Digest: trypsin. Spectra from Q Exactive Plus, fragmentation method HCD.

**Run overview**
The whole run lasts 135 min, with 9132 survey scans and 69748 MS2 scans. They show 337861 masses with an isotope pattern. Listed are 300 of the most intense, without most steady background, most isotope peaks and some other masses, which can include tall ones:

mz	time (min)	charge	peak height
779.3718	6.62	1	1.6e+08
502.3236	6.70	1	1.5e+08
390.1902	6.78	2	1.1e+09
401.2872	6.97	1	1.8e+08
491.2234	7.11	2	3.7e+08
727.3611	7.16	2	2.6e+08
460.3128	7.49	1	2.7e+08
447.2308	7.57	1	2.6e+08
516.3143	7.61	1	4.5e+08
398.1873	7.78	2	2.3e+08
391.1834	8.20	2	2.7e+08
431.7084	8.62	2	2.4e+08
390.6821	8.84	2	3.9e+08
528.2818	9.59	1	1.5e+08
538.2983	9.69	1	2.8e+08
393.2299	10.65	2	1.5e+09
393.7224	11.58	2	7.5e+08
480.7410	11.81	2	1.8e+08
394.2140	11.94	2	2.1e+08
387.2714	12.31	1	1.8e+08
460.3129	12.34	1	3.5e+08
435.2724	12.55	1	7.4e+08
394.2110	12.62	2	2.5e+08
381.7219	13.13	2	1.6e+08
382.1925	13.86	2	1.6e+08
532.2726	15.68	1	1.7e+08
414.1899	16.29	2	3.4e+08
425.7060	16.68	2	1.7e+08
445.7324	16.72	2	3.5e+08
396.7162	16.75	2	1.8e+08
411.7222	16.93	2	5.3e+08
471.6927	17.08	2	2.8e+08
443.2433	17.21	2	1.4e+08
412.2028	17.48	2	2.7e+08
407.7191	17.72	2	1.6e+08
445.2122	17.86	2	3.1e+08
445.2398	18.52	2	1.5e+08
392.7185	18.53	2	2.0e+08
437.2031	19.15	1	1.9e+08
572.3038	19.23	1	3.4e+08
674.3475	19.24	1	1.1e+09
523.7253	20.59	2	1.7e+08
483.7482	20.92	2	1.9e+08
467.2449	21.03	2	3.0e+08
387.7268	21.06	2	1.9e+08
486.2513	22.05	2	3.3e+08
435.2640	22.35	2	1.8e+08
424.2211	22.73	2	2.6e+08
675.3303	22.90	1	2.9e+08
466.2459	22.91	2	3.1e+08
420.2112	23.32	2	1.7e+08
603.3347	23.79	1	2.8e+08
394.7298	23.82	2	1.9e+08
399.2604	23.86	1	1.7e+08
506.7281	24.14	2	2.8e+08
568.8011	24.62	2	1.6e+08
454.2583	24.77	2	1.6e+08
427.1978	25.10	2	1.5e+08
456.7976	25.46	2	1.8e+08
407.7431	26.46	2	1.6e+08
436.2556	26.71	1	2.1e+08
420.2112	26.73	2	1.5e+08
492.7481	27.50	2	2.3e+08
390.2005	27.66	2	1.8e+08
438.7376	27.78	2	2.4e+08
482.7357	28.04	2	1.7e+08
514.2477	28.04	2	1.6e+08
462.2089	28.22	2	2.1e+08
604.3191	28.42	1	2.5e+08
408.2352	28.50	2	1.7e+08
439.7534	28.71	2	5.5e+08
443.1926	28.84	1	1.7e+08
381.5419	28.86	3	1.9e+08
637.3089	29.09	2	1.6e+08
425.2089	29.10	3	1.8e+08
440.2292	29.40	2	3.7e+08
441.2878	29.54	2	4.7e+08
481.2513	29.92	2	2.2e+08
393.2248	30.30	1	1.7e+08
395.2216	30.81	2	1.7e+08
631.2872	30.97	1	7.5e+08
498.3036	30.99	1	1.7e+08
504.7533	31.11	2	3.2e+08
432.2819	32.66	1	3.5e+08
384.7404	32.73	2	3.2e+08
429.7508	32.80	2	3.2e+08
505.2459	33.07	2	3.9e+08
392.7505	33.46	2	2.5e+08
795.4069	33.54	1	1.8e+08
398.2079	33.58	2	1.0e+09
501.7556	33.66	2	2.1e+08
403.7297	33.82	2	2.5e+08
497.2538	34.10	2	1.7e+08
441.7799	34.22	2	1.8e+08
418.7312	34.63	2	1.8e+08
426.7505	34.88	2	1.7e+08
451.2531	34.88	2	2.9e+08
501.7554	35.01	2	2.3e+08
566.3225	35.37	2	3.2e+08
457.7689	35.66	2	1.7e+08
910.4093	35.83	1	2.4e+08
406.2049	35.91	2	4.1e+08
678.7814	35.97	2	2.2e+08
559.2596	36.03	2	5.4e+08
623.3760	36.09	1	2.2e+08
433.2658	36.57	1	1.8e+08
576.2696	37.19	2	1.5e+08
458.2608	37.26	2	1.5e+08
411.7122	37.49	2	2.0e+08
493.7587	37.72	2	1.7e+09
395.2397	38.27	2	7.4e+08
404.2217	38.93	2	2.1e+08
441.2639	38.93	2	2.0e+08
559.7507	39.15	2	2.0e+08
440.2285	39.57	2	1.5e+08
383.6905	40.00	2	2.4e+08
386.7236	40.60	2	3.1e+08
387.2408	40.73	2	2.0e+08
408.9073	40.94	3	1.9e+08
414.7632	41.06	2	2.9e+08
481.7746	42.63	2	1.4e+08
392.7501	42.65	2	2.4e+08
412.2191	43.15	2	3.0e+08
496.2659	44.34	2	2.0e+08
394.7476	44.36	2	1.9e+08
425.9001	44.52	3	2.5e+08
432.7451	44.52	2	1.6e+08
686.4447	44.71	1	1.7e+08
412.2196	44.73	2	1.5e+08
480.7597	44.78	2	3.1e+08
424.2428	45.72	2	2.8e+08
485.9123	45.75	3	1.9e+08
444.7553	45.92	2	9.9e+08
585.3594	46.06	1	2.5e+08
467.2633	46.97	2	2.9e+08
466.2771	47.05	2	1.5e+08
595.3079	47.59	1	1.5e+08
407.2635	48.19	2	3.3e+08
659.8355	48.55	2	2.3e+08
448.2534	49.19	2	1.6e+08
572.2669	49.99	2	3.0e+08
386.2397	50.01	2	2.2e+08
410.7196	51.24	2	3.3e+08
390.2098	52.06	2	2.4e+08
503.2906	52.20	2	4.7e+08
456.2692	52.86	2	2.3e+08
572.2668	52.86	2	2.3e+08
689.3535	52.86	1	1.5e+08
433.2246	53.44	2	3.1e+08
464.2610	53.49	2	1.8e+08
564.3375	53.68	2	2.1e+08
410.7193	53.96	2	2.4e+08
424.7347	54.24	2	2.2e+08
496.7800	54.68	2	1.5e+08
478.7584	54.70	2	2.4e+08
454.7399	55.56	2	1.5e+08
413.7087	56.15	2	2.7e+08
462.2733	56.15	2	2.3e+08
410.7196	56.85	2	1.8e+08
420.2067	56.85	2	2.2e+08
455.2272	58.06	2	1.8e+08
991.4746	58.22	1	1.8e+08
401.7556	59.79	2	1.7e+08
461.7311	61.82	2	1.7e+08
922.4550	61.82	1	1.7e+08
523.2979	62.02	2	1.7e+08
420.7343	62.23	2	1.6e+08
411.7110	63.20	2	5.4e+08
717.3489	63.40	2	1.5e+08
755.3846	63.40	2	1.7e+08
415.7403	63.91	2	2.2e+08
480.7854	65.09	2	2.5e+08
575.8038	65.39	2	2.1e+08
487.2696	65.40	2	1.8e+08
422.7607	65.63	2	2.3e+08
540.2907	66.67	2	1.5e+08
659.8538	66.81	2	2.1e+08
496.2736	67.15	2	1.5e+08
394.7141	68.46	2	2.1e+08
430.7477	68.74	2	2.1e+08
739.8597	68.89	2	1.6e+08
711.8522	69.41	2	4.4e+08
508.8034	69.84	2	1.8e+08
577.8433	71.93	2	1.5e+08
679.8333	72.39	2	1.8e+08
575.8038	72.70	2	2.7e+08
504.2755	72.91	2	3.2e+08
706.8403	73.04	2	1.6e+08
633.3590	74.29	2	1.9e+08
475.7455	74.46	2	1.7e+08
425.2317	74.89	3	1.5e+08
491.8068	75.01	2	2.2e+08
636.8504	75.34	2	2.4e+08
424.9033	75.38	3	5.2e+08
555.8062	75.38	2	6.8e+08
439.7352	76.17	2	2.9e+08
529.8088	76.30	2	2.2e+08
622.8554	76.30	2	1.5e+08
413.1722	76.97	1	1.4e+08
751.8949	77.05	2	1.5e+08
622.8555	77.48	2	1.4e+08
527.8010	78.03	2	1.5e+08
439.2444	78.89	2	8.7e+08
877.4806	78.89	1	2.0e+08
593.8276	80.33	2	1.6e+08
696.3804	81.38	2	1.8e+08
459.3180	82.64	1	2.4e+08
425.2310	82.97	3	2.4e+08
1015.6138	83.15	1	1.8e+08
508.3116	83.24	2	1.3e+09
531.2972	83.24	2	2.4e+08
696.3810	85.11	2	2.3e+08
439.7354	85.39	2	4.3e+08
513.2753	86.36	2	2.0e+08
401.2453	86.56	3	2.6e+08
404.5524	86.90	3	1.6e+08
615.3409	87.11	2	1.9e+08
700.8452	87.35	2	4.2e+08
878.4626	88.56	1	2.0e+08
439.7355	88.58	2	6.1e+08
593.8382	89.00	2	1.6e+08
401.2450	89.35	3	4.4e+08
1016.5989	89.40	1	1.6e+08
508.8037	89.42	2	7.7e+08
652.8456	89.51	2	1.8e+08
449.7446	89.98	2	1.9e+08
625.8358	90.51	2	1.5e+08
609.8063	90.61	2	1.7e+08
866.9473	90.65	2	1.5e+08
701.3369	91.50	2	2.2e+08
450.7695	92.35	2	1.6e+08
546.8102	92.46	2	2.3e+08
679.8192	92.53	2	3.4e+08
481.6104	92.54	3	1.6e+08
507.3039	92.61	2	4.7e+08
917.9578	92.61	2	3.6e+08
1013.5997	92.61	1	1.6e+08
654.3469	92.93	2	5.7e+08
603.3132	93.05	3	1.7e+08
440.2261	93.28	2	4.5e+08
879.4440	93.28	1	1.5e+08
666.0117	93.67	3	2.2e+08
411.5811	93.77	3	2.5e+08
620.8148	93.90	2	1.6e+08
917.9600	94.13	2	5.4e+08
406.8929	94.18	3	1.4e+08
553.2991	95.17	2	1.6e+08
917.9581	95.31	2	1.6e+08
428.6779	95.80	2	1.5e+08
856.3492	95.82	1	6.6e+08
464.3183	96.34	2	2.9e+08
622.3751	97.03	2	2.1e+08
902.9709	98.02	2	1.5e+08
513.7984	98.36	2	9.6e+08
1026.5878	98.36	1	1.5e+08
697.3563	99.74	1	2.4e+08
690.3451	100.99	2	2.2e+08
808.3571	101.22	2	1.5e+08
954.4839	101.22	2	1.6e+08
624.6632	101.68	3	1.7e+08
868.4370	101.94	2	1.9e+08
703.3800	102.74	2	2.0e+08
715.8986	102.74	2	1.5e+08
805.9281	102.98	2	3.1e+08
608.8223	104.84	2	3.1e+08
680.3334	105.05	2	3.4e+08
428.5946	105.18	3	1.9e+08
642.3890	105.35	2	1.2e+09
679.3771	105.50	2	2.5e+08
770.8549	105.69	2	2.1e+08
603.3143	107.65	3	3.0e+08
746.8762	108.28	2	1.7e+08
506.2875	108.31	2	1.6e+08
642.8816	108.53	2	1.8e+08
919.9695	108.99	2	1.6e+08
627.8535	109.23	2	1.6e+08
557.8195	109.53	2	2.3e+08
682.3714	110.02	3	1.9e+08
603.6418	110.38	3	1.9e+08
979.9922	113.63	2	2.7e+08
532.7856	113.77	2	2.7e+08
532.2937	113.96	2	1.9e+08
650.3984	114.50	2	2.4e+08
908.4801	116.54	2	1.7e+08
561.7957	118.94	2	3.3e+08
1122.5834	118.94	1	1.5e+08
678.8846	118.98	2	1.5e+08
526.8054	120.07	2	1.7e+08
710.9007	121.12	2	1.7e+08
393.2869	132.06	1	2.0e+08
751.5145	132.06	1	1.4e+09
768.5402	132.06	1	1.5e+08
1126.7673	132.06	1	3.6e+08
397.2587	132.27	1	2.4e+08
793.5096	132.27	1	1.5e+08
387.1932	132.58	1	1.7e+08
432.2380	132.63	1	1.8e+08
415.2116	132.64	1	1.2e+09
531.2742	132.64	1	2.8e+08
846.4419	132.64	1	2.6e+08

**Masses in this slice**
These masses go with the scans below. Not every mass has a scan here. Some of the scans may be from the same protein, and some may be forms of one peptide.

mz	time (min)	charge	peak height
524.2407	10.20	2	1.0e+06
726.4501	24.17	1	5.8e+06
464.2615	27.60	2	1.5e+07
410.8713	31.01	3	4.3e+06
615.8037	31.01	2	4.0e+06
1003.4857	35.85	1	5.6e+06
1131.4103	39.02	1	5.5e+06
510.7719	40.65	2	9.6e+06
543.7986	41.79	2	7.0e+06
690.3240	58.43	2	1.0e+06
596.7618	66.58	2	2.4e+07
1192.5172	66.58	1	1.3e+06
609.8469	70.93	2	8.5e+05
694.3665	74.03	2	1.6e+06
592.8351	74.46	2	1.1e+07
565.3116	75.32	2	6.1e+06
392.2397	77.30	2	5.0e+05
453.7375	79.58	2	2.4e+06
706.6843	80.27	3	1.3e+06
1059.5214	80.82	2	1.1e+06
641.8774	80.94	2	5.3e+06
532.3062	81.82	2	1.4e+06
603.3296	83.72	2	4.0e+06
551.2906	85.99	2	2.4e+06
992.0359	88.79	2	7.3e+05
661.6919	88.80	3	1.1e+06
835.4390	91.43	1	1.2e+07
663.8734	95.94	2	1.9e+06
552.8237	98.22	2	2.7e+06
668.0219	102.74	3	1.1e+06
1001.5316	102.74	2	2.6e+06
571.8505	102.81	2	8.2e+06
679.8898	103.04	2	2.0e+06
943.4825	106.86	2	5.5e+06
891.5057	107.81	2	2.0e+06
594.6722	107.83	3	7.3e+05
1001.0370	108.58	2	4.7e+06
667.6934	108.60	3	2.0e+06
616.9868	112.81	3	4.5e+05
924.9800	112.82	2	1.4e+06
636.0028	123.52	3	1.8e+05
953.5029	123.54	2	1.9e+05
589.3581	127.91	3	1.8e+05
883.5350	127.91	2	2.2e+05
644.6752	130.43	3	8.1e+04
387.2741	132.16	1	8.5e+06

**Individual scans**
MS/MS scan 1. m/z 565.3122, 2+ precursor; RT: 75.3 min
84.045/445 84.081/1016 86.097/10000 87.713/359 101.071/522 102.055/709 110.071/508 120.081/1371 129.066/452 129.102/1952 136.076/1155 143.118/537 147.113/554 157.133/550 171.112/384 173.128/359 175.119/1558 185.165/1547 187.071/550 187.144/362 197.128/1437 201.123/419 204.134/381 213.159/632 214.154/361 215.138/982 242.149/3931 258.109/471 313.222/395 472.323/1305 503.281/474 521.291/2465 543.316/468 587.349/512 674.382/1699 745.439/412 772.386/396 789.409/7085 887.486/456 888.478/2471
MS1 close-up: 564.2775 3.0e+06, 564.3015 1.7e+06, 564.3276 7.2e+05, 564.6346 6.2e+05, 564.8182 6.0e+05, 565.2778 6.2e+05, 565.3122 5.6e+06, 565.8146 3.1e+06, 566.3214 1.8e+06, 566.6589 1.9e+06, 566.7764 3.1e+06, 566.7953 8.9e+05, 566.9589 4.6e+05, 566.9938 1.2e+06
Suggested sequence: ELGEALAN[Deamidated]AKI (0.30)
Interpreted peaks: 84.045: immonium E-H2O, 84.081: immonium K-NH3, 86.097: immonium L/I, 102.055: a1, 215.138: a2, 258.109: GEA internal, 313.222: y3-H2O, 887.486: y9

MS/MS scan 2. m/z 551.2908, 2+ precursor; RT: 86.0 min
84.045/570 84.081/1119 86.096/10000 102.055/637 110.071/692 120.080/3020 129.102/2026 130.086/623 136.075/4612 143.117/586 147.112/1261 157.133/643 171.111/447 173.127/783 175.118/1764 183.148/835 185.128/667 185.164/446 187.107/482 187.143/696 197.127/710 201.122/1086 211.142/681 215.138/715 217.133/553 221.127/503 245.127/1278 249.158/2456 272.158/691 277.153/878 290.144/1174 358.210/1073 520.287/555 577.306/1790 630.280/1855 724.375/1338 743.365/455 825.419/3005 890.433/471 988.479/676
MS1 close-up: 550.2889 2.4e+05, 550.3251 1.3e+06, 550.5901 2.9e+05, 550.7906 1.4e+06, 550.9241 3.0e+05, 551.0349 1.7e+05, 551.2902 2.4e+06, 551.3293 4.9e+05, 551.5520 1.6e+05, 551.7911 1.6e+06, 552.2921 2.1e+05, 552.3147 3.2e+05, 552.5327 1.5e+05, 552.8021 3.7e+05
Suggested sequence: LPFLPQDDR via the M+1 peak (0.99)
Interpreted peaks: 84.045: immonium Q-NH3, 86.096: immonium L/I, 120.080: immonium F, 175.118: y1, 183.148: a2, 211.142: b2, 290.144: y2, 358.210: b3, 630.280: y5, 743.365: y6, 890.433: y7

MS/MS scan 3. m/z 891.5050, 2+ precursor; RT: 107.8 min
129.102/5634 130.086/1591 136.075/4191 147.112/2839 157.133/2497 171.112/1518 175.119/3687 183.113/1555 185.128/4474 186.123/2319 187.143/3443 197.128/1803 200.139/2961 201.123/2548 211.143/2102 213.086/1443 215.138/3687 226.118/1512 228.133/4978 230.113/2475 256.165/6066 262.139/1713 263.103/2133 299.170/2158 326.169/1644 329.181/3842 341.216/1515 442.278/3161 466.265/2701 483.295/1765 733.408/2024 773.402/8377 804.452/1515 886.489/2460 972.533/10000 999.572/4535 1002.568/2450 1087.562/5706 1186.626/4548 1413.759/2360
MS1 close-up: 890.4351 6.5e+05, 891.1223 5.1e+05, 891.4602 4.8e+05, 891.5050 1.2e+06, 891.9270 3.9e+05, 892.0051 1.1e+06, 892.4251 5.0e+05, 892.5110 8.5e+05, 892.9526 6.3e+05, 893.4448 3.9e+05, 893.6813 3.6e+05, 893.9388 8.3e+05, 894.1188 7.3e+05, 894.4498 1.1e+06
Suggested sequence: ALAINLVDPAAGTTVIDK (0.99)
Interpreted peaks: 129.102: y1-H2O, 130.086: y1-NH3, 147.112: y1, 157.133: a2, 185.128: b2, 230.113: AGT internal, 256.165: b3, 262.139: y2, 299.170: AIN internal, 341.216: INL internal, 466.265: b5-NH3, 483.295: b5, 733.408: y7, 804.452: y8, 972.533: y10, 1087.562: y11, 1186.626: y12, 1413.759: y14

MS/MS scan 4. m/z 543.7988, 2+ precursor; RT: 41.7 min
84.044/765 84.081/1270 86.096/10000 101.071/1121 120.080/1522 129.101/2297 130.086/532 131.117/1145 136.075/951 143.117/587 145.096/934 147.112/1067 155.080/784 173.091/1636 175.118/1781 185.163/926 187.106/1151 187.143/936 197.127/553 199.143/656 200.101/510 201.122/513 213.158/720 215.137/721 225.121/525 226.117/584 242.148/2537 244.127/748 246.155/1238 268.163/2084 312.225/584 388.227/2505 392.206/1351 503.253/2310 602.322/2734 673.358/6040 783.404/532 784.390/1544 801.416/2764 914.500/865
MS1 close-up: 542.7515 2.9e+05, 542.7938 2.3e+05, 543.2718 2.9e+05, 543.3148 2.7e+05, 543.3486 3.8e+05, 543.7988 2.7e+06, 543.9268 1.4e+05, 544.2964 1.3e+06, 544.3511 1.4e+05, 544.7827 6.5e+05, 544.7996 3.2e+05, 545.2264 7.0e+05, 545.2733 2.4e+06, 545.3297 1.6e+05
Suggested sequence: ATLQAVDAAAR (0.99)
Interpreted peaks: 84.044: immonium Q-NH3, 86.096: immonium L/I, 101.071: immonium Q, 145.096: a2, 155.080: b2-H2O, 173.091: b2, 175.118: y1, 187.143: TL-CO internal, 197.127: TL-H2O internal, 200.101: QA internal, 215.137: TL internal, 242.148: LQ internal, 246.155: y2, 268.163: b3-H2O, 388.227: y4, 392.206: y8-H2O 2+, 503.253: y5, 602.322: y6, 673.358: y7, 783.404: y8-H2O, 784.390: y8-NH3, 801.416: y8, 914.500: y9

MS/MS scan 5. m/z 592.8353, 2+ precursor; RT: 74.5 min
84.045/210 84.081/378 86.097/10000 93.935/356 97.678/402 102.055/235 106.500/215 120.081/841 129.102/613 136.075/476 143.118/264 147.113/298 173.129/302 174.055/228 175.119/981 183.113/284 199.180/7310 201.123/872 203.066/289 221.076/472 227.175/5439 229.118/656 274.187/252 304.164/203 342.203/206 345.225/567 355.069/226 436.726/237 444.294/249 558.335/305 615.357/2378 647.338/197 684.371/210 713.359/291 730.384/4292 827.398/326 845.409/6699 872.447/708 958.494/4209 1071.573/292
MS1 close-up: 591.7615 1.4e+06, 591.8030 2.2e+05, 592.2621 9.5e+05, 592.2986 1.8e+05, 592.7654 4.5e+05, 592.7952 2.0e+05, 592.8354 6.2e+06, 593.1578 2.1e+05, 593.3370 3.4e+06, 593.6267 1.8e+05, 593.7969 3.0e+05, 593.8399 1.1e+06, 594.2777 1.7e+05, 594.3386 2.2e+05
Suggested sequence: LLIDDGNVAVR (0.99)
Interpreted peaks: 86.097: immonium L/I, 175.119: y1, 199.180: a2, 201.123: ID-CO internal, 227.175: b2, 229.118: ID internal, 274.187: y2, 342.203: LID internal, 345.225: y3, 444.294: y4, 558.335: y5, 615.357: y6, 713.359: y7-NH3, 730.384: y7, 827.398: y8-H2O, 845.409: y8, 958.494: y9, 1071.573: y10

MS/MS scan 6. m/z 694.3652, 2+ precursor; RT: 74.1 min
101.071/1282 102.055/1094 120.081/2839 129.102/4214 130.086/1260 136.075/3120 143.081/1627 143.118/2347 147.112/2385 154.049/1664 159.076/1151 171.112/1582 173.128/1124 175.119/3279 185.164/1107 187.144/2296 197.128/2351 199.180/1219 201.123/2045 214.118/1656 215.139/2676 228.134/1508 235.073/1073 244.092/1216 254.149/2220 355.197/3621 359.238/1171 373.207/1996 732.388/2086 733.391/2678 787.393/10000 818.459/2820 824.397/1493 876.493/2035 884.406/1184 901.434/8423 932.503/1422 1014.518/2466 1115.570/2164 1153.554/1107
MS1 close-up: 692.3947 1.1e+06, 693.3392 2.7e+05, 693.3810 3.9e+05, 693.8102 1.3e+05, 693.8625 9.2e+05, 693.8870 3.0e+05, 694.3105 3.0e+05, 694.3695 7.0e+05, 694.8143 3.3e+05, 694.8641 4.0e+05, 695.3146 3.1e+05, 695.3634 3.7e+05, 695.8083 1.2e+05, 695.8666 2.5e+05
Suggested sequence: GTITINPSEDALR via the M+1 peak (0.99)
Interpreted peaks: 102.055: immonium E, 159.076: b2, 175.119: y1, 187.144: TI-CO internal, 197.128: TI-H2O internal, 215.139: TI internal, 228.134: IN internal, 254.149: b3-H2O, 355.197: b4-H2O, 359.238: y3, 373.207: b4, 787.393: y7, 884.406: y8-NH3, 901.434: y8, 1014.518: y9, 1115.570: y10

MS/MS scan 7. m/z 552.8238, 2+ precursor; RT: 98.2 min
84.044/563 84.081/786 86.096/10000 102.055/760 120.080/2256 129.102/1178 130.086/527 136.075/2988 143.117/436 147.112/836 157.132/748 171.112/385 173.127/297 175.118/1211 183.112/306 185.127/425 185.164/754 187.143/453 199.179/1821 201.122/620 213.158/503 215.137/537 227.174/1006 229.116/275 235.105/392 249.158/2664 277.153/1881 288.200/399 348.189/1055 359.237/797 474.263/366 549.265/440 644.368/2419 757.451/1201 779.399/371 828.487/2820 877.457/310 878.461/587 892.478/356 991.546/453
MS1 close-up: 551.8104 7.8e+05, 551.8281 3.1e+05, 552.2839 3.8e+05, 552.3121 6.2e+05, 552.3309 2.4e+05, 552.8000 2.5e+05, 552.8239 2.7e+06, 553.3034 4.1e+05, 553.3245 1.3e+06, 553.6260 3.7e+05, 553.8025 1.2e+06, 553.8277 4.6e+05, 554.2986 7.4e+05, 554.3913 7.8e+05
Suggested sequence: LYALGIDALR (0.99)
Interpreted peaks: 86.096: immonium L/I, 136.075: immonium Y, 143.117: LG-CO internal, 157.132: AL-CO internal, 171.112: LG internal, 175.118: y1, 185.127: AL internal, 201.122: ID-CO internal, 229.116: ID internal, 235.105: YA internal, 249.158: a2, 277.153: b2, 288.200: y2, 348.189: b3, 359.237: y3, 474.263: y4, 644.368: y6, 757.451: y7, 828.487: y8, 991.546: y9

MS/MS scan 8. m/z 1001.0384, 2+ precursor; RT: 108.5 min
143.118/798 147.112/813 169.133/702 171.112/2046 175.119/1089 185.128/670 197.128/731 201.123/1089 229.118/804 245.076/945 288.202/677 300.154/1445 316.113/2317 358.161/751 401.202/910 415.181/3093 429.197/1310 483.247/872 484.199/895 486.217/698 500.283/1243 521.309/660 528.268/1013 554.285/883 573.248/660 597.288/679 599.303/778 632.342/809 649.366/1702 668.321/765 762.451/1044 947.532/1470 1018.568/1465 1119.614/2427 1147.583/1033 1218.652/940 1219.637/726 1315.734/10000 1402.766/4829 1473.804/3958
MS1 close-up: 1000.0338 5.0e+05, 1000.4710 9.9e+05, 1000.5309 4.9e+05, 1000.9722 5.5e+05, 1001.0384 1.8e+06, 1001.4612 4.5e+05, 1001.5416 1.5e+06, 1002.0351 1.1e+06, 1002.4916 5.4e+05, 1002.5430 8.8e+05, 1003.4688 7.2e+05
Suggested sequence: VAEDIASPVTANAIQQFVK (0.99)
Interpreted peaks: 143.118: a2, 147.112: y1, 169.133: PV-CO internal, 171.112: b2, 185.128: IA internal, 197.128: PV internal, 201.123: VT internal, 229.118: DI internal, 245.076: ED internal, 300.154: b3, 316.113: AED internal, 358.161: EDI internal, 415.181: b4, 429.197: AEDI internal, 521.309: y4, 528.268: b5, 599.303: b6, 632.342: y5-NH3, 649.366: y5, 668.321: b7-H2O, 762.451: y6, 947.532: y8, 1018.568: y9, 1119.614: y10, 1315.734: y12, 1402.766: y13, 1473.804: y14

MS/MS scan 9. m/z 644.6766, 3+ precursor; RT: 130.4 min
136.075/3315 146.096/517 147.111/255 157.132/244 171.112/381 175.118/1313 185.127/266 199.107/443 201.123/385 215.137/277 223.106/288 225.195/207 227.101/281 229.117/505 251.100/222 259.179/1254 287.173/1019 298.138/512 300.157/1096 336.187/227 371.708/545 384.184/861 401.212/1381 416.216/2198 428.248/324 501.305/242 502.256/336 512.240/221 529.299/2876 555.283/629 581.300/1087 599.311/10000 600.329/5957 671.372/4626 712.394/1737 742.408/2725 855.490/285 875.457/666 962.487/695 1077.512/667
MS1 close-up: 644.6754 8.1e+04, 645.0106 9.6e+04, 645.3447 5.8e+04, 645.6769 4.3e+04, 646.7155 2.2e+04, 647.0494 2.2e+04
Suggested sequence: [Delta:H(2)C(2)]-IFELAAALDSYIPTPER (0.90)
Interpreted peaks: 136.075: immonium Y, 157.132: LA-CO internal, 171.112: PT-CO internal, 175.118: y1, 185.127: LA internal, 199.107: PT internal, 201.123: LD-CO internal, 223.106: SY-CO internal, 227.101: PE internal, 229.117: LD internal, 251.100: SY internal, 259.179: a2, 287.173: b2, 300.157: y5 2+, 384.184: y3-NH3, 401.212: y3, 416.216: b3, 501.305: a4, 502.256: y4, 529.299: b4, 581.300: y5-H2O, 599.311: y5, 671.372: b6, 712.394: y6, 742.408: b7, 855.490: b8, 875.457: y7, 962.487: y8, 1077.512: y9

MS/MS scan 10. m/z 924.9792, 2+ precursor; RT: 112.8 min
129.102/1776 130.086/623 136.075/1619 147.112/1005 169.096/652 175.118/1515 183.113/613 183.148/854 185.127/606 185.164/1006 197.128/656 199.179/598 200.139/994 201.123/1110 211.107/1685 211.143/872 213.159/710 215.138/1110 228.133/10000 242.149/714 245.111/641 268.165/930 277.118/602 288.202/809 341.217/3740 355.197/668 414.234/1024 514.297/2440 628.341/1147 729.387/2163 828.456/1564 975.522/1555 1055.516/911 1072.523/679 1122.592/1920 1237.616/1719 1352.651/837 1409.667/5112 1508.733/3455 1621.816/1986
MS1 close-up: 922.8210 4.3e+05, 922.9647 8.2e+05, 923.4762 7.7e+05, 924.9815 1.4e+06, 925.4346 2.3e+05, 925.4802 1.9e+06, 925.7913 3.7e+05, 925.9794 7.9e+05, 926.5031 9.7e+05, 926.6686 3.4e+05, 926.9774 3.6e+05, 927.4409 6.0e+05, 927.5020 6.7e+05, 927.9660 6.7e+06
Suggested sequence: VQIVGDDFFVTNPERL (0.99)
Interpreted peaks: 183.113: VT-H2O internal, 185.164: IV-CO internal, 200.139: a2, 201.123: VT internal, 211.107: b2-NH3, 213.159: IV internal, 228.133: b2, 242.149: QI internal, 288.202: y2, 341.217: b3, 514.297: y4, 628.341: y5, 729.387: y6, 828.456: y7, 975.522: y8, 1122.592: y9, 1237.616: y10, 1352.651: y11, 1409.667: y12, 1508.733: y13, 1621.816: y14

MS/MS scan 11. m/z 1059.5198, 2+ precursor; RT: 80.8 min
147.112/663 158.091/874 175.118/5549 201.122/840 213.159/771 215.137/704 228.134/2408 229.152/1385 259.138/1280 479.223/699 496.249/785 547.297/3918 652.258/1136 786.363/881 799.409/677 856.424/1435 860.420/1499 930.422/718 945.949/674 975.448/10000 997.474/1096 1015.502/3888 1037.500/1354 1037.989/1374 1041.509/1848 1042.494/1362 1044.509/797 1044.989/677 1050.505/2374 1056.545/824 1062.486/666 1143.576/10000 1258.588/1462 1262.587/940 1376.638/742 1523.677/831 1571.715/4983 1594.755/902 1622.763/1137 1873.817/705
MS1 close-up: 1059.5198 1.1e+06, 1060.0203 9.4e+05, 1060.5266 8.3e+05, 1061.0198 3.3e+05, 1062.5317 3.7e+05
Suggested sequence: VQYRPSEDSSLGGFVGYTR (0.99)
Interpreted peaks: 158.091: y1-NH3, 175.118: y1, 201.122: SL internal, 228.134: b2, 259.138: y2-NH3, 479.223: y4-NH3, 496.249: y4, 547.297: b4, 786.363: y15 2+, 799.409: y7, 856.424: y8, 860.420: b7, 945.949: y17 2+, 975.448: b8, 1050.505: precursor-H2O 2+, 1056.545: y10, 1062.486: b9, 1143.576: y11, 1258.588: y12, 1262.587: b11, 1376.638: b13, 1523.677: b14, 1571.715: y15, 1622.763: b15

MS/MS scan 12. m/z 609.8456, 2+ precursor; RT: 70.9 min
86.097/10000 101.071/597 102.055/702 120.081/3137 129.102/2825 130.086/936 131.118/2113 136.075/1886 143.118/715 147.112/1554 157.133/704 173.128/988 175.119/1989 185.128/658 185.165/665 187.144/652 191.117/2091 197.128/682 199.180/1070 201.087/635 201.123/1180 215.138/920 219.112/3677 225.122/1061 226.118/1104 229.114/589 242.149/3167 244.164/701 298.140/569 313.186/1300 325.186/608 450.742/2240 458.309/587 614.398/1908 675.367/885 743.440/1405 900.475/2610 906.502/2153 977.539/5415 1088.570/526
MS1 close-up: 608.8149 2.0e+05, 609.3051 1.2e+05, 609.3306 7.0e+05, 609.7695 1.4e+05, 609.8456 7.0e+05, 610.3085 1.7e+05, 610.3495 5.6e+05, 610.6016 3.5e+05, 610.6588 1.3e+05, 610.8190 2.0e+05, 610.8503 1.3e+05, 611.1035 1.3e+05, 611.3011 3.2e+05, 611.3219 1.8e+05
Suggested sequence: LQAYEGVVIAR (0.99)
Interpreted peaks: 86.097: immonium L/I, 101.071: immonium Q, 102.055: immonium E, 136.075: immonium Y, 157.133: IA-CO internal, 175.119: y1, 185.128: IA internal, 225.122: b2-NH3, 242.149: b2, 313.186: b3, 458.309: y4, 614.398: y6, 743.440: y7, 906.502: y8, 977.539: y9, 1088.570: y10-NH3

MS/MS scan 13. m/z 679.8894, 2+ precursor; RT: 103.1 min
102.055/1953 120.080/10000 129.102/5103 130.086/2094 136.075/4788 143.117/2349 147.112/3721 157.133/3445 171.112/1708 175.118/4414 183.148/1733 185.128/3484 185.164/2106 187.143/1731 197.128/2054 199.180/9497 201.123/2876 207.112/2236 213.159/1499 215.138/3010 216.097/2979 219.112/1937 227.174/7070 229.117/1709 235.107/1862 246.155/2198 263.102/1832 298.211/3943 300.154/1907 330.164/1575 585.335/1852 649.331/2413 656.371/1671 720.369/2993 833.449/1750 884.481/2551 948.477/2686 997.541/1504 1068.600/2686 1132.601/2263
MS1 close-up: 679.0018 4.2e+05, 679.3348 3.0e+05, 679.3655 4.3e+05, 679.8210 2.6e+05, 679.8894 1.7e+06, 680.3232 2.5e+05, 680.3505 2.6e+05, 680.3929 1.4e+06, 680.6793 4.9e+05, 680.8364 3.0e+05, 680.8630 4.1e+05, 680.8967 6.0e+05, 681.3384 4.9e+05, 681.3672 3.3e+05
Suggested sequence: LIALDLSGMVAGAK (0.90)
Interpreted peaks: 129.102: y1-H2O, 130.086: y1-NH3, 147.112: y1, 199.180: a2, 201.123: y2-NH3, 227.174: b2, 298.211: b3, 300.154: ALD internal, 720.369: y8, 833.449: y9, 948.477: y10, 1132.601: y12

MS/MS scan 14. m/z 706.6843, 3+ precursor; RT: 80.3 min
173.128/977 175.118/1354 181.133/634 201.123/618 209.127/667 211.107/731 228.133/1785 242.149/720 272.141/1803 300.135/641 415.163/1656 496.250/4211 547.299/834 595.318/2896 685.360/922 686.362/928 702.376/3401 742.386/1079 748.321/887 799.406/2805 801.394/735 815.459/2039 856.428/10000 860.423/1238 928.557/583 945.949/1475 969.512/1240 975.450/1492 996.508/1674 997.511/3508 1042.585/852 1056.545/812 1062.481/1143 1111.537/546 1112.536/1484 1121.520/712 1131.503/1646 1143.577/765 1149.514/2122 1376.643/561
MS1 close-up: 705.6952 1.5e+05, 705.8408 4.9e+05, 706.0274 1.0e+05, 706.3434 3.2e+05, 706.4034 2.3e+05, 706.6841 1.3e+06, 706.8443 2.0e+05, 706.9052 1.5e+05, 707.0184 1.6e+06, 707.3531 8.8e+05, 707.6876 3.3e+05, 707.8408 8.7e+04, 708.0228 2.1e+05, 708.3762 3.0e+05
Same neutral mass as scan 11, at another charge. Shared peaks include scan 11's b13, y1, y4, y7, y8, y10, y11 and y17 2+.
Suggested sequence: VQYRPSEDSSLGGFVGYTR (0.90)
Interpreted peaks: 173.128: SL-CO internal, 175.118: y1, 201.123: SL internal, 211.107: b2-NH3, 228.133: b2, 496.250: y4, 547.299: b4, 595.318: y5, 742.386: y6, 799.406: y7, 856.428: y8, 860.423: b7, 945.949: y17 2+, 969.512: y9, 975.450: b8, 1056.545: y10, 1062.481: b9, 1121.520: a10, 1131.503: b10-H2O, 1143.577: y11, 1149.514: b10, 1376.643: b13
Likely interfering peptide: GALQNIIPASTGAAK, charge 2, m/z 706.40; its peaks: 242.149: b3, 702.376: y8, 815.459: y9, 1042.585: y11

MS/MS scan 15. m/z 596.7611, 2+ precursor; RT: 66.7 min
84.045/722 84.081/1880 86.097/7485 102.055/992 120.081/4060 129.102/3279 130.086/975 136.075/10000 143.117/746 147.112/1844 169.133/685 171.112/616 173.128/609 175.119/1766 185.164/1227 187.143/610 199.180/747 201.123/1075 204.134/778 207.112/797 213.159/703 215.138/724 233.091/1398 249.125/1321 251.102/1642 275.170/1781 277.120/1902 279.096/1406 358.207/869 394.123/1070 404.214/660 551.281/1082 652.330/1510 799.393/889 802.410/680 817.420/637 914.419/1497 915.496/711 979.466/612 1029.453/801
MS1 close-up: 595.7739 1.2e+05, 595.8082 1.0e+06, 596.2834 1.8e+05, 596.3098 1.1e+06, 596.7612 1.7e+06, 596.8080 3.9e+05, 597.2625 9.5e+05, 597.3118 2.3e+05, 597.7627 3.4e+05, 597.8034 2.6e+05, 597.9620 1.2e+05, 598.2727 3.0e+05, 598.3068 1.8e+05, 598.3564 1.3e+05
Suggested sequence: YDDFTFEAGK (0.99)
Interpreted peaks: 84.045: immonium E-H2O, 84.081: immonium K-NH3, 102.055: immonium E, 120.081: immonium F, 129.102: y1-H2O, 130.086: y1-NH3, 136.075: immonium Y, 147.112: y1, 204.134: y2, 249.125: FT internal, 251.102: a2, 275.170: y3, 277.120: FE internal, 279.096: b2, 394.123: b3, 404.214: y4, 551.281: y5, 652.330: y6, 799.393: y7, 914.419: y8, 1029.453: y9

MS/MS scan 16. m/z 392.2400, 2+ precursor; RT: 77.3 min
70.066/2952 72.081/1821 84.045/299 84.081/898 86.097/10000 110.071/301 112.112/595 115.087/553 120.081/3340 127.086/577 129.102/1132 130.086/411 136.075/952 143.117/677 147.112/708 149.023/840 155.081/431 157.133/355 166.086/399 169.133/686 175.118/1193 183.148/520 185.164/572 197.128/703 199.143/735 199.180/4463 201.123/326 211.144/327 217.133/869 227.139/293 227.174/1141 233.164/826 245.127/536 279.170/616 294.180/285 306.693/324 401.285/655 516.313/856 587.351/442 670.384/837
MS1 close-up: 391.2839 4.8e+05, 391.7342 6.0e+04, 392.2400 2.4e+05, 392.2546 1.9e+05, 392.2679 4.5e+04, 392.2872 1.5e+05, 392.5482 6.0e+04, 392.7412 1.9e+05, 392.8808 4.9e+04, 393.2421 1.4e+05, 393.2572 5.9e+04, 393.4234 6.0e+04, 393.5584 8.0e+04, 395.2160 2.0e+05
Suggested sequence: [Delta:H(2)C(2)]-IGADLLR (0.30) or IGPDIIR (0.15)
The fragments do not clearly separate these candidates.
Interpreted peaks for the first candidate: 86.097: immonium L/I, 112.112: a1, 169.133: a2, 175.118: y1, 197.128: b2, 294.180: y5 2+, 401.285: y3, 516.313: y4, 587.351: y5

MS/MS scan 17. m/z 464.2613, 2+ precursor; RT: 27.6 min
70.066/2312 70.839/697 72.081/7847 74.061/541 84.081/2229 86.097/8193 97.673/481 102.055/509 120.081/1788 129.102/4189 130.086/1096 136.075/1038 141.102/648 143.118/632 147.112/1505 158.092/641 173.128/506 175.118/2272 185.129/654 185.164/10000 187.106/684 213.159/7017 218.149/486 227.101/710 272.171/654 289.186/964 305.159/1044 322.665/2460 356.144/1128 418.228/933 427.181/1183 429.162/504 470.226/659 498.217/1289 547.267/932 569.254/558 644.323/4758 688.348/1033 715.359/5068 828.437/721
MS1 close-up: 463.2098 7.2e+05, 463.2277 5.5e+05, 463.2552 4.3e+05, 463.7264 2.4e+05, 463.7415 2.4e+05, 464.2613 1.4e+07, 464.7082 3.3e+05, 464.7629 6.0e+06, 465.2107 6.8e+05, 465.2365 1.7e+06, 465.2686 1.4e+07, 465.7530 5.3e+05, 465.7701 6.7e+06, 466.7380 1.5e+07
Suggested sequence: VLAPEEAAK (0.99)
Interpreted peaks: 70.066: immonium P, 72.081: immonium V, 84.081: immonium K-NH3, 86.097: immonium L/I, 102.055: immonium E, 129.102: y1-H2O, 130.086: y1-NH3, 147.112: y1, 185.129: LA internal, 185.164: a2, 213.159: b2, 218.149: y2, 227.101: PE internal, 289.186: y3, 322.665: y6 2+, 356.144: PEE internal, 418.228: y4, 427.181: APEE internal, 498.217: PEEAA internal, 547.267: y5, 644.323: y6, 715.359: y7, 828.437: y8

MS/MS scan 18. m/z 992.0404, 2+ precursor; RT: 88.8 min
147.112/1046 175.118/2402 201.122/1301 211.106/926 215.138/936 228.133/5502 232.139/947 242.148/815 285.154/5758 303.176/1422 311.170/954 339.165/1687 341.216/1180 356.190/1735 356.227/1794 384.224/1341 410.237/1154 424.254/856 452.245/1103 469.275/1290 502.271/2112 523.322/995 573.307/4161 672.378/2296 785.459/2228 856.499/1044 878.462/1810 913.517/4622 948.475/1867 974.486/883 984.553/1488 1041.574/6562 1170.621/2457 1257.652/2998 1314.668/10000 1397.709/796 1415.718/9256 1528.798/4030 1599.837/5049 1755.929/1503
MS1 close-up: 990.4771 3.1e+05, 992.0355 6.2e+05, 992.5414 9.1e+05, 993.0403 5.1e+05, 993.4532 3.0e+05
Suggested sequence: VQGVALTGSEGAGALVAAQAGR (0.90)
Interpreted peaks: 175.118: y1, 211.106: b2-NH3, 215.138: LT internal, 228.133: b2, 232.139: y2, 242.148: GAL internal, 285.154: b3, 303.176: y3, 341.216: GVAL internal, 356.190: QGVA internal, 356.227: a4, 384.224: b4, 502.271: y5, 573.307: y6, 672.378: y7, 785.459: y8, 856.499: y9, 878.462: y20 2+, 913.517: y10, 984.553: y11, 1041.574: y12, 1170.621: y13, 1257.652: y14, 1314.668: y15, 1397.709: y16-H2O, 1415.718: y16, 1528.798: y17, 1599.837: y18, 1755.929: y20

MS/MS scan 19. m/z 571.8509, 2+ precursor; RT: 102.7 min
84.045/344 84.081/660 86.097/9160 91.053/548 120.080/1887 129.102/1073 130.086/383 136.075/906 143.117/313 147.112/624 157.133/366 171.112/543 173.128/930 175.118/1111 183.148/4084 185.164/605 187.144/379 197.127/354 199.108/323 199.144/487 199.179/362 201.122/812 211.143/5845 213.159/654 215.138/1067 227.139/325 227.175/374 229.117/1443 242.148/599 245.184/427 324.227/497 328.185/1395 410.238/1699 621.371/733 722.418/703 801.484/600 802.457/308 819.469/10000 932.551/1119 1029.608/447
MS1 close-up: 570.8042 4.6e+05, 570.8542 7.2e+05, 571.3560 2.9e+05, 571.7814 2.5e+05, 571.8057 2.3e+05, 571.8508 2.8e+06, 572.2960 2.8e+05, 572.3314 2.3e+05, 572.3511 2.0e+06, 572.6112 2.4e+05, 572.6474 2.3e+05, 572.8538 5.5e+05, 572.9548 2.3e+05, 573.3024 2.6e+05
Suggested sequence: LPIPTTFVVR (0.99)
Interpreted peaks: 86.097: immonium L/I, 120.080: immonium F, 171.112: PT-CO internal, 175.118: y1, 183.148: a2, 199.108: PT internal, 199.144: VV internal, 211.143: b2, 324.227: b3, 410.238: y7 2+, 621.371: y5, 722.418: y6, 819.469: y7, 932.551: y8, 1029.608: y9

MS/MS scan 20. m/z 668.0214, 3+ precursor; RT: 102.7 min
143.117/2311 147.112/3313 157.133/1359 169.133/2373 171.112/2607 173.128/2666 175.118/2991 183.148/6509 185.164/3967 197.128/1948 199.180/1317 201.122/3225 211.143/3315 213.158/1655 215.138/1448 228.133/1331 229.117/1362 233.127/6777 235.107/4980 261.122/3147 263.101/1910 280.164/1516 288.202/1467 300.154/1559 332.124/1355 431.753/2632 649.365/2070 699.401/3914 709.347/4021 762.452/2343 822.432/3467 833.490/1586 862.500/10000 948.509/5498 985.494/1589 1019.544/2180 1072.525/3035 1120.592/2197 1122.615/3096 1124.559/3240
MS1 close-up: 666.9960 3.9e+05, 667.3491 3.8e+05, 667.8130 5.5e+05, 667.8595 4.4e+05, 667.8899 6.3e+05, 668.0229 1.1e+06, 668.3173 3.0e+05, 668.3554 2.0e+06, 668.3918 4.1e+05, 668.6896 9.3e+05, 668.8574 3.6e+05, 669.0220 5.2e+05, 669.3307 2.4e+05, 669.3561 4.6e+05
Against scan 8, this peptide measures about 0.98 Da heavier. The peaks in common include scan 8's b2, b3, y1, y5 and y6. Shifted by that mass: scan 8's y8 to 948.509, y9 to 1019.544, y10 to 1120.592.
Suggested sequence: VAEDIASPVTAN[Deamidated]AIQQFVK (0.99)
Interpreted peaks: 143.117: a2, 147.112: y1, 171.112: b2, 197.128: y3 2+, 300.154: b3, 649.365: y5, 762.452: y6, 833.490: y7, 948.509: y8, 1019.544: y9, 1120.592: y10

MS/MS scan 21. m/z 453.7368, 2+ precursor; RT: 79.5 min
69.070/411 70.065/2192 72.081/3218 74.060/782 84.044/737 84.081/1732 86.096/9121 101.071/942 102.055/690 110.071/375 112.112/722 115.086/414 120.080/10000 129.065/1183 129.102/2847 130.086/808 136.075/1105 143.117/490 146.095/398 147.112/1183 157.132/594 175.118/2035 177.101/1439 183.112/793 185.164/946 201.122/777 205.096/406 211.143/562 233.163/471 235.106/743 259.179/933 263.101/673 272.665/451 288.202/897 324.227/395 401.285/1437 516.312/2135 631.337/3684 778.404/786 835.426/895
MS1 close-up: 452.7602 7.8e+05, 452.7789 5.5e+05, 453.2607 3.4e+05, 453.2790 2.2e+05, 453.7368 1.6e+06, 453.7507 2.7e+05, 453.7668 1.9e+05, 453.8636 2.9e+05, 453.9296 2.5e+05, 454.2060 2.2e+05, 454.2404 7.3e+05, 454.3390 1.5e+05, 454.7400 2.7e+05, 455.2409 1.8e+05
Suggested sequence: AGFDDLIR (0.99)
Interpreted peaks: 86.096: immonium L/I, 101.071: a2, 120.080: immonium F, 129.065: b2, 175.118: y1, 177.101: GF-CO internal, 205.096: GF internal, 235.106: FD-CO internal, 263.101: FD internal, 288.202: y2, 401.285: y3, 516.312: y4, 631.337: y5, 778.404: y6, 835.426: y7

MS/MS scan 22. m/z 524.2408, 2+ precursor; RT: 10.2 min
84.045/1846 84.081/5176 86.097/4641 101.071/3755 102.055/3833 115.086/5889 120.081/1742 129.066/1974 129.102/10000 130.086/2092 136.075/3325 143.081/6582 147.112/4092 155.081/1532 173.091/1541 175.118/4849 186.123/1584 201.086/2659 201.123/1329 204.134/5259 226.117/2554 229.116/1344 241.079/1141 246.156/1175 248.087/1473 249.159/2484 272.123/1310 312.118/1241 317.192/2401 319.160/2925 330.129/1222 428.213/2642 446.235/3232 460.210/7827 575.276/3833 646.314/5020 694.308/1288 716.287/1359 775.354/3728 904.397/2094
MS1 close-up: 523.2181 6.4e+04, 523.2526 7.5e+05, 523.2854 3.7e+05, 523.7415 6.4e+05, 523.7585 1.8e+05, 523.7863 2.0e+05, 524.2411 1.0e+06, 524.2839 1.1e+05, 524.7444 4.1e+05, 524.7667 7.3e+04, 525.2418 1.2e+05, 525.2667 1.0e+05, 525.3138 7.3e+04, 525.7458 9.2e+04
Suggested sequence: GAPQM[Oxidation]EVDGK (0.99)
Interpreted peaks: 84.045: immonium E-H2O, 84.081: immonium K-NH3, 101.071: a2, 102.055: immonium E, 129.066: b2, 129.102: y1-H2O, 130.086: y1-NH3, 147.112: y1, 186.123: y2-H2O, 204.134: y2, 226.117: b3, 272.123: VDG internal, 319.160: y3, 428.213: y8-CH4SO 2+, 460.210: y8 2+, 694.308: y6, 716.287: PQM[Oxidation]EVD internal

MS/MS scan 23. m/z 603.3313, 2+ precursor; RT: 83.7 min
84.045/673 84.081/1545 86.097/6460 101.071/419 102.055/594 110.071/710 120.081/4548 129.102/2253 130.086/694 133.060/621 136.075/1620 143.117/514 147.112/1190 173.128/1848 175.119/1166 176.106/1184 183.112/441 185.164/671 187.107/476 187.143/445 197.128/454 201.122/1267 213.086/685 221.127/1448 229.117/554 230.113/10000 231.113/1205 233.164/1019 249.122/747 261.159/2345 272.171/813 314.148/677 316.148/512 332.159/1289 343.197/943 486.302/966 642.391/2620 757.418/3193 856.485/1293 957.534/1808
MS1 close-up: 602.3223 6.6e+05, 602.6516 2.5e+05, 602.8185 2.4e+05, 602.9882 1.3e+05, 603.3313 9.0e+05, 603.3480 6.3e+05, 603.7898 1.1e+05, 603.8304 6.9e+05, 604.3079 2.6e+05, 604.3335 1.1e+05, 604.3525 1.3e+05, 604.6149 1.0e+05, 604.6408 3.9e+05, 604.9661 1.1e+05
Suggested sequence: FTTVN[Deamidated]GVTLPR (0.99)
Interpreted peaks: 86.097: immonium L/I, 120.081: immonium F, 173.128: TV-CO internal, 175.119: y1, 183.112: TV-H2O internal, 201.122: TV internal, 221.127: a2, 231.113: b2-H2O, 249.122: b2, 272.171: y2, 316.148: TVN[Deamidated] internal, 332.159: b3-H2O, 486.302: y4, 642.391: y6, 757.418: y7, 856.485: y8, 957.534: y9

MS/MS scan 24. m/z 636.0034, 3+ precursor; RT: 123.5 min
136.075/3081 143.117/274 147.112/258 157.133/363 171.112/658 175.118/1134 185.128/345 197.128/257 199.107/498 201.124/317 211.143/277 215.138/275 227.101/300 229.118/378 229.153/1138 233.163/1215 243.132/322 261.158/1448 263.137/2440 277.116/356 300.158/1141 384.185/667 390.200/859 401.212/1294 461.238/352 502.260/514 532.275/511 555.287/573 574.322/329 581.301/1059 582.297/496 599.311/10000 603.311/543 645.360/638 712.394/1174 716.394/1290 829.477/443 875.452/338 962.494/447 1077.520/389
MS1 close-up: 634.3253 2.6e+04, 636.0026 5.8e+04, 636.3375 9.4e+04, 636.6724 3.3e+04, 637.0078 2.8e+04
Relative to scan 9, this peptide measures about 26.02 Da lighter. The peaks in common include scan 9's y3, y4, y5, y5 2+, y6, y7, y8 and y9. Shifted by that mass: scan 9's b2 to 261.158, b3 to 390.200, b6 to 645.360, b7 to 716.394, b8 to 829.477.
Suggested sequence: IFELAAALDSYIPTPER (0.99)
Interpreted peaks: 136.075: immonium Y, 157.133: LA-CO internal, 171.112: PT-CO internal, 175.118: y1, 185.128: LA internal, 199.107: PT internal, 201.124: LD-CO internal, 211.143: IP internal, 215.138: EL-CO internal, 227.101: PE internal, 229.118: LD internal, 233.163: a2, 243.132: EL internal, 261.158: b2, 277.116: FE internal, 300.158: y5 2+, 384.185: y3-NH3, 390.200: b3, 401.212: y3, 461.238: FELA internal, 502.260: y4, 574.322: b5, 581.301: y5-H2O, 599.311: y5, 645.360: b6, 712.394: y6, 716.394: b7, 829.477: b8, 875.452: y7, 962.494: y8, 1077.520: y9

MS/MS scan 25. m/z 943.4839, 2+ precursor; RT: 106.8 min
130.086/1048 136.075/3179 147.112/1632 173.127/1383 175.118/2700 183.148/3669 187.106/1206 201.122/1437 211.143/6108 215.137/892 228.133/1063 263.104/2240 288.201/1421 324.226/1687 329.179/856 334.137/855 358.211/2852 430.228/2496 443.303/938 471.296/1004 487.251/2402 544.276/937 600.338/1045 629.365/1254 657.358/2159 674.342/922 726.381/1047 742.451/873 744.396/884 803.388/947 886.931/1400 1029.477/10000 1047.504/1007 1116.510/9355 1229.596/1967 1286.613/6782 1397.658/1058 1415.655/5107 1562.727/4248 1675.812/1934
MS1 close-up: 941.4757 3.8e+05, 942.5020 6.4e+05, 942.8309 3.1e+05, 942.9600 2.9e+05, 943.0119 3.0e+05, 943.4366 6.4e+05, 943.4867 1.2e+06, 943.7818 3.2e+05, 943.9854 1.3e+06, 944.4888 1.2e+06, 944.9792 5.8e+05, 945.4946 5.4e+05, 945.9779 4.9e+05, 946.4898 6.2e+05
Suggested sequence: no peptide assigned

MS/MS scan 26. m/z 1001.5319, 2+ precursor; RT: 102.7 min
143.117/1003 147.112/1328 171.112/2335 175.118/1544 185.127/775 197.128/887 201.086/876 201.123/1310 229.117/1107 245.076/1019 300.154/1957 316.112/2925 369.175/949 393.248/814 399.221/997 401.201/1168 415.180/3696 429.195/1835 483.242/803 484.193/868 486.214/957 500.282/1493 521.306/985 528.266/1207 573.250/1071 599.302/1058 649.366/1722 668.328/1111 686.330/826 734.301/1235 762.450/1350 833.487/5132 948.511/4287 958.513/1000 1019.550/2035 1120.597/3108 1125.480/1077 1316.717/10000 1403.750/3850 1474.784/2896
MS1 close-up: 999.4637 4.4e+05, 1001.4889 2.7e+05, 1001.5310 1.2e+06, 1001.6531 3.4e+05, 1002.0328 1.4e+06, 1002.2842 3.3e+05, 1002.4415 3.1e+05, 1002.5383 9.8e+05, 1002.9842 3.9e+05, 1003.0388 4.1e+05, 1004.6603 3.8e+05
Same neutral mass as scan 20, in a different charge state and at about the same time. The peaks in common include that scan's b3, y1, y5, y6, y7, y8, y9 and y10.
Suggested sequence: VAEDIASPVTAN[Deamidated]AIQQFVK (0.99)
Interpreted peaks: 143.117: a2, 147.112: y1, 171.112: b2, 185.127: IA internal, 197.128: PV internal, 201.086: AE internal, 201.123: VT internal, 229.117: DI internal, 245.076: ED internal, 300.154: b3, 316.112: AED internal, 393.248: y3, 415.180: b4, 429.195: AEDI internal, 521.306: y4, 528.266: b5, 599.302: b6, 649.366: y5, 668.328: b7-H2O, 686.330: b7, 762.450: y6, 833.487: y7, 948.511: y8, 1019.550: y9, 1120.597: y10, 1316.717: y12, 1403.750: y13, 1474.784: y14

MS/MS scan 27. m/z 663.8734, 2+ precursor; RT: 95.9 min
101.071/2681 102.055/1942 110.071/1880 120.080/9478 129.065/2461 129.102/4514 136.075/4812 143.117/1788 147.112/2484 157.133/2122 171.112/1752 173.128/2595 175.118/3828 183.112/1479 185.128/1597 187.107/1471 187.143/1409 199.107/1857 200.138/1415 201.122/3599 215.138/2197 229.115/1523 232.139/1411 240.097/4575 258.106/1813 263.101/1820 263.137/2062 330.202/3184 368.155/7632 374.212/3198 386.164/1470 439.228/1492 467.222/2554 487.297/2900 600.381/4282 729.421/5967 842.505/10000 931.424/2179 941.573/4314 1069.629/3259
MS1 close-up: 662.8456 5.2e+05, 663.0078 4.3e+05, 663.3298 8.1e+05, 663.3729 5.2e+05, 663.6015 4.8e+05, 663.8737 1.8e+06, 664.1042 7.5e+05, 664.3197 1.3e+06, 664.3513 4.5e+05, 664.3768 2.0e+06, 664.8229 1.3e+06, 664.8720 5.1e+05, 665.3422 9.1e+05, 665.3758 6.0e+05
Suggested sequence: EQQVLELIAAGR (0.99)
Interpreted peaks: 101.071: immonium Q, 102.055: a1, 129.065: AG internal, 157.133: IA-CO internal, 175.118: y1, 185.128: IA internal, 232.139: y2, 240.097: b2-H2O, 258.106: b2, 368.155: b3-H2O, 374.212: y4, 386.164: b3, 467.222: b4-H2O, 487.297: y5, 600.381: y6, 729.421: y7, 842.505: y8, 941.573: y9, 1069.629: y10

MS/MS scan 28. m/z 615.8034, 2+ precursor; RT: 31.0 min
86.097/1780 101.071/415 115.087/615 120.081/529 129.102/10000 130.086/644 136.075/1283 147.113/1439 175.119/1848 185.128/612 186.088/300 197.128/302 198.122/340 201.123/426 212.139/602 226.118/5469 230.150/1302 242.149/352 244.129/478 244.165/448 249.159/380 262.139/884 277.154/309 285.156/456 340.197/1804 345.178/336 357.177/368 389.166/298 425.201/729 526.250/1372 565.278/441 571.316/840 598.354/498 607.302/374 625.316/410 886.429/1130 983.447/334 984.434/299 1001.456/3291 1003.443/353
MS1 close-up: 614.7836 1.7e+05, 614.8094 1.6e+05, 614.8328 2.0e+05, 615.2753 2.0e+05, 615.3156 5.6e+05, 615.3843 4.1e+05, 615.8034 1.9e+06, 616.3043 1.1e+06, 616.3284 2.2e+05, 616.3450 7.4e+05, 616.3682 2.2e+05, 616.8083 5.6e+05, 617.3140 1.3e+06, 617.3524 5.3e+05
Suggested sequence: TKDGGFVTYDK (0.99)
Interpreted peaks: 120.081: immonium F, 129.102: y1-H2O, 130.086: y1-NH3, 136.075: immonium Y, 147.113: y1, 212.139: b2-H2O, 230.150: b2, 244.129: y2-H2O, 262.139: y2, 345.178: b3, 425.201: y3, 526.250: y4, 565.278: y10 2+, 625.316: y5, 886.429: y8, 983.447: y9-H2O, 984.434: y9-NH3, 1001.456: y9

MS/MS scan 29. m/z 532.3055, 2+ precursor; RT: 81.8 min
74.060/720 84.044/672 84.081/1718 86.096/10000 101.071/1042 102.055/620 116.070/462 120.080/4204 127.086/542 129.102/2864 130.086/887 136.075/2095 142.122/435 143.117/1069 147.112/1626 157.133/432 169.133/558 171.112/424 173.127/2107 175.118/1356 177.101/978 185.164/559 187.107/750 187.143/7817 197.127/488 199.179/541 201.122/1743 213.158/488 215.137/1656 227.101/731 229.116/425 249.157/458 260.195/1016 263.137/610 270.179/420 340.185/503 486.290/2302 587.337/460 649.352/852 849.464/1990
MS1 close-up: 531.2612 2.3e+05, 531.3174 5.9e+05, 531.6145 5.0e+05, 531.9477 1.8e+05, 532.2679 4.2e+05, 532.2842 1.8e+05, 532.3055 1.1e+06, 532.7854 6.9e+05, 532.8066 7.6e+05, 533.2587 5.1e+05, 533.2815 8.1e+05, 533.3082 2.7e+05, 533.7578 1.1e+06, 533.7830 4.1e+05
Suggested sequence: TISIYPEIK (0.85)
Interpreted peaks: 74.060: a1, 84.044: immonium E-H2O, 84.081: immonium K-NH3, 86.096: immonium L/I, 102.055: immonium E, 129.102: y1-H2O, 130.086: y1-NH3, 136.075: immonium Y, 147.112: y1, 173.127: IS-CO internal, 187.143: a2, 197.127: b2-H2O, 201.122: IS internal, 215.137: b2, 227.101: PE internal, 260.195: y2, 340.185: PEI internal, 486.290: y4, 649.352: y5, 849.464: y7

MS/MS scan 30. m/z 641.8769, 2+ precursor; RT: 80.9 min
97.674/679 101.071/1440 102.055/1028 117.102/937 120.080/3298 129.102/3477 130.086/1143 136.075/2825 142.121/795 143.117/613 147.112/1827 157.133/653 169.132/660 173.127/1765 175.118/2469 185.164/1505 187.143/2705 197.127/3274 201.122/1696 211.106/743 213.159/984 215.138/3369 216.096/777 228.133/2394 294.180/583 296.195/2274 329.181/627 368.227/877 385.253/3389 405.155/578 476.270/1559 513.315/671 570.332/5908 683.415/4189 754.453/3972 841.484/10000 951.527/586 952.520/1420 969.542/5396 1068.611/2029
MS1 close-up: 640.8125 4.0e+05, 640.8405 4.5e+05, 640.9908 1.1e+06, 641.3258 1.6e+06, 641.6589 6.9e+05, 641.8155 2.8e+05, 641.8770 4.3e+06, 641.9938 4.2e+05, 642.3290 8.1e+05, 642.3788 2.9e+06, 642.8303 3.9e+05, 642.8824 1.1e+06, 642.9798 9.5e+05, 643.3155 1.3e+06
Suggested sequence: LTVQSALGQPLR (0.99)
Interpreted peaks: 101.071: immonium Q, 173.127: TV-CO internal, 175.118: y1, 187.143: a2, 197.127: b2-H2O, 201.122: TV internal, 215.138: b2, 216.096: QS internal, 228.133: VQ internal, 296.195: b3-H2O, 329.181: TVQ internal, 368.227: y3-NH3, 385.253: y3, 476.270: y9-H2O 2+, 513.315: y4, 570.332: y5, 683.415: y6, 754.453: y7, 841.484: y8, 951.527: y9-H2O, 952.520: y9-NH3, 969.542: y9, 1068.611: y10

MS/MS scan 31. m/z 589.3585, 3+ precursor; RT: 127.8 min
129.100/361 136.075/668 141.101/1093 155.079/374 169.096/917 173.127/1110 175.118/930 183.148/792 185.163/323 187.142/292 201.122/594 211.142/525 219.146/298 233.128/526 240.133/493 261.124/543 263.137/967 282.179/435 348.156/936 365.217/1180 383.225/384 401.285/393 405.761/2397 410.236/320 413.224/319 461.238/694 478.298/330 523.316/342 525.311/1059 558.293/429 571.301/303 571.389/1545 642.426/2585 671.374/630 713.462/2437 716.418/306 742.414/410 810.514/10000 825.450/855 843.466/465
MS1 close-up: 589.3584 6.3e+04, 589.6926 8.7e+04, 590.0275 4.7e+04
Suggested sequence: SLM[Oxidation]LPIATLPAAGLLLR (0.99)
Interpreted peaks: 141.101: PA-CO internal, 169.096: PA internal, 173.127: a2, 175.118: y1, 183.148: LP-CO internal, 201.122: b2, 211.142: LP internal, 233.128: LM[Oxidation]-CO internal, 240.133: PAA internal, 261.124: LM[Oxidation] internal, 282.179: PIA internal, 348.156: b3, 383.225: PIAT internal, 401.285: y3, 405.761: y8 2+, 410.236: PAAGL internal, 461.238: b4, 558.293: b5, 571.389: y5, 642.426: y6, 671.374: b6, 713.462: y7, 742.414: b7, 810.514: y8, 825.450: b8-H2O, 843.466: b8

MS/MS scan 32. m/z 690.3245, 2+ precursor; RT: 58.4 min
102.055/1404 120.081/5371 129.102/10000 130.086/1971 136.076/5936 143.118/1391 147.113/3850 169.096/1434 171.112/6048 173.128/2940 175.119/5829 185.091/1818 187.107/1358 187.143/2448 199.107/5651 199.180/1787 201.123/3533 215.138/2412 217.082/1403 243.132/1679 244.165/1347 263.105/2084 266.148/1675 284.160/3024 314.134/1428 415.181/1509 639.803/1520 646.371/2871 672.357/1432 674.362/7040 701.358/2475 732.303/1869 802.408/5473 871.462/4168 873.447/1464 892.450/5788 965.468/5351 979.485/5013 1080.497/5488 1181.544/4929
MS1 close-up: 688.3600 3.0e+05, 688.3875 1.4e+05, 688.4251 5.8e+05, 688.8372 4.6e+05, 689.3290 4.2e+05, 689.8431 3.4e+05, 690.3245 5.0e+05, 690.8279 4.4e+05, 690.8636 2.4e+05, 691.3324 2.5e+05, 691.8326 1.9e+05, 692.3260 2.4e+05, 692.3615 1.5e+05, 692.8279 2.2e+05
Suggested sequence: TPTDYTYTVYR (0.99)
Interpreted peaks: 136.076: immonium Y, 171.112: a2, 175.119: y1, 199.107: b2, 314.134: PTD internal, 415.181: b4, 639.803: y10 2+, 701.358: y5, 802.408: y6, 965.468: y7, 1080.497: y8, 1181.544: y9

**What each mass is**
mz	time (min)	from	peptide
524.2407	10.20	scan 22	GAPQM[Oxidation]EVDGK
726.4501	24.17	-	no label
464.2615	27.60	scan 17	VLAPEEAAK
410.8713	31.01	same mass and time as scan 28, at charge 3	TKDGGFVTYDK
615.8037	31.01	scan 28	TKDGGFVTYDK
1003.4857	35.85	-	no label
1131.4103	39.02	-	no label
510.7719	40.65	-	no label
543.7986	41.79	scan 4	ATLQAVDAAAR
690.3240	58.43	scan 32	TPTDYTYTVYR
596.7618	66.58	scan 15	YDDFTFEAGK
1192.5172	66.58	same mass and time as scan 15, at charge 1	YDDFTFEAGK
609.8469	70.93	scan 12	LQAYEGVVIAR
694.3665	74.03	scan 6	GTITINPSEDALR via the M+1 peak
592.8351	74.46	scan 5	LLIDDGNVAVR
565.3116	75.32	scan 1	ELGEALAN[Deamidated]AKI (only a guess)
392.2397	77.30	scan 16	[Delta:H(2)C(2)]-IGADLLR (only a guess)
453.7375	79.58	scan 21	AGFDDLIR
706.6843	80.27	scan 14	VQYRPSEDSSLGGFVGYTR
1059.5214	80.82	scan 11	VQYRPSEDSSLGGFVGYTR
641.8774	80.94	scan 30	LTVQSALGQPLR
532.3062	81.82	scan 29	TISIYPEIK
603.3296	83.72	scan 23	FTTVN[Deamidated]GVTLPR
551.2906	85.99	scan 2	LPFLPQDDR via the M+1 peak
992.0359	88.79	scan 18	VQGVALTGSEGAGALVAAQAGR
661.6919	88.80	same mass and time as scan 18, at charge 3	VQGVALTGSEGAGALVAAQAGR
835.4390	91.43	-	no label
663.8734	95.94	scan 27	EQQVLELIAAGR
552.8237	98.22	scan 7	LYALGIDALR
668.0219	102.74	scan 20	VAEDIASPVTAN[Deamidated]AIQQFVK
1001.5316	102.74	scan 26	VAEDIASPVTAN[Deamidated]AIQQFVK
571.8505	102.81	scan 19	LPIPTTFVVR
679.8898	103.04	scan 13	LIALDLSGMVAGAK
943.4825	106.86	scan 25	no label
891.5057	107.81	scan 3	ALAINLVDPAAGTTVIDK
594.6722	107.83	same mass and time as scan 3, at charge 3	ALAINLVDPAAGTTVIDK
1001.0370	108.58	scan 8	VAEDIASPVTANAIQQFVK
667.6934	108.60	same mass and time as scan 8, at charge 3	VAEDIASPVTANAIQQFVK
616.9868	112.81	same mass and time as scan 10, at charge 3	VQIVGDDFFVTNPERL
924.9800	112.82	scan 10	VQIVGDDFFVTNPERL
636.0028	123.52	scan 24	IFELAAALDSYIPTPER
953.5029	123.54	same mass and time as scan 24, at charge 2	IFELAAALDSYIPTPER
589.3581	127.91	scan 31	SLM[Oxidation]LPIATLPAAGLLLR
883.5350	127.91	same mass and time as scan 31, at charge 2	SLM[Oxidation]LPIATLPAAGLLLR
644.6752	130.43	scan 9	[Delta:H(2)C(2)]-IFELAAALDSYIPTPER
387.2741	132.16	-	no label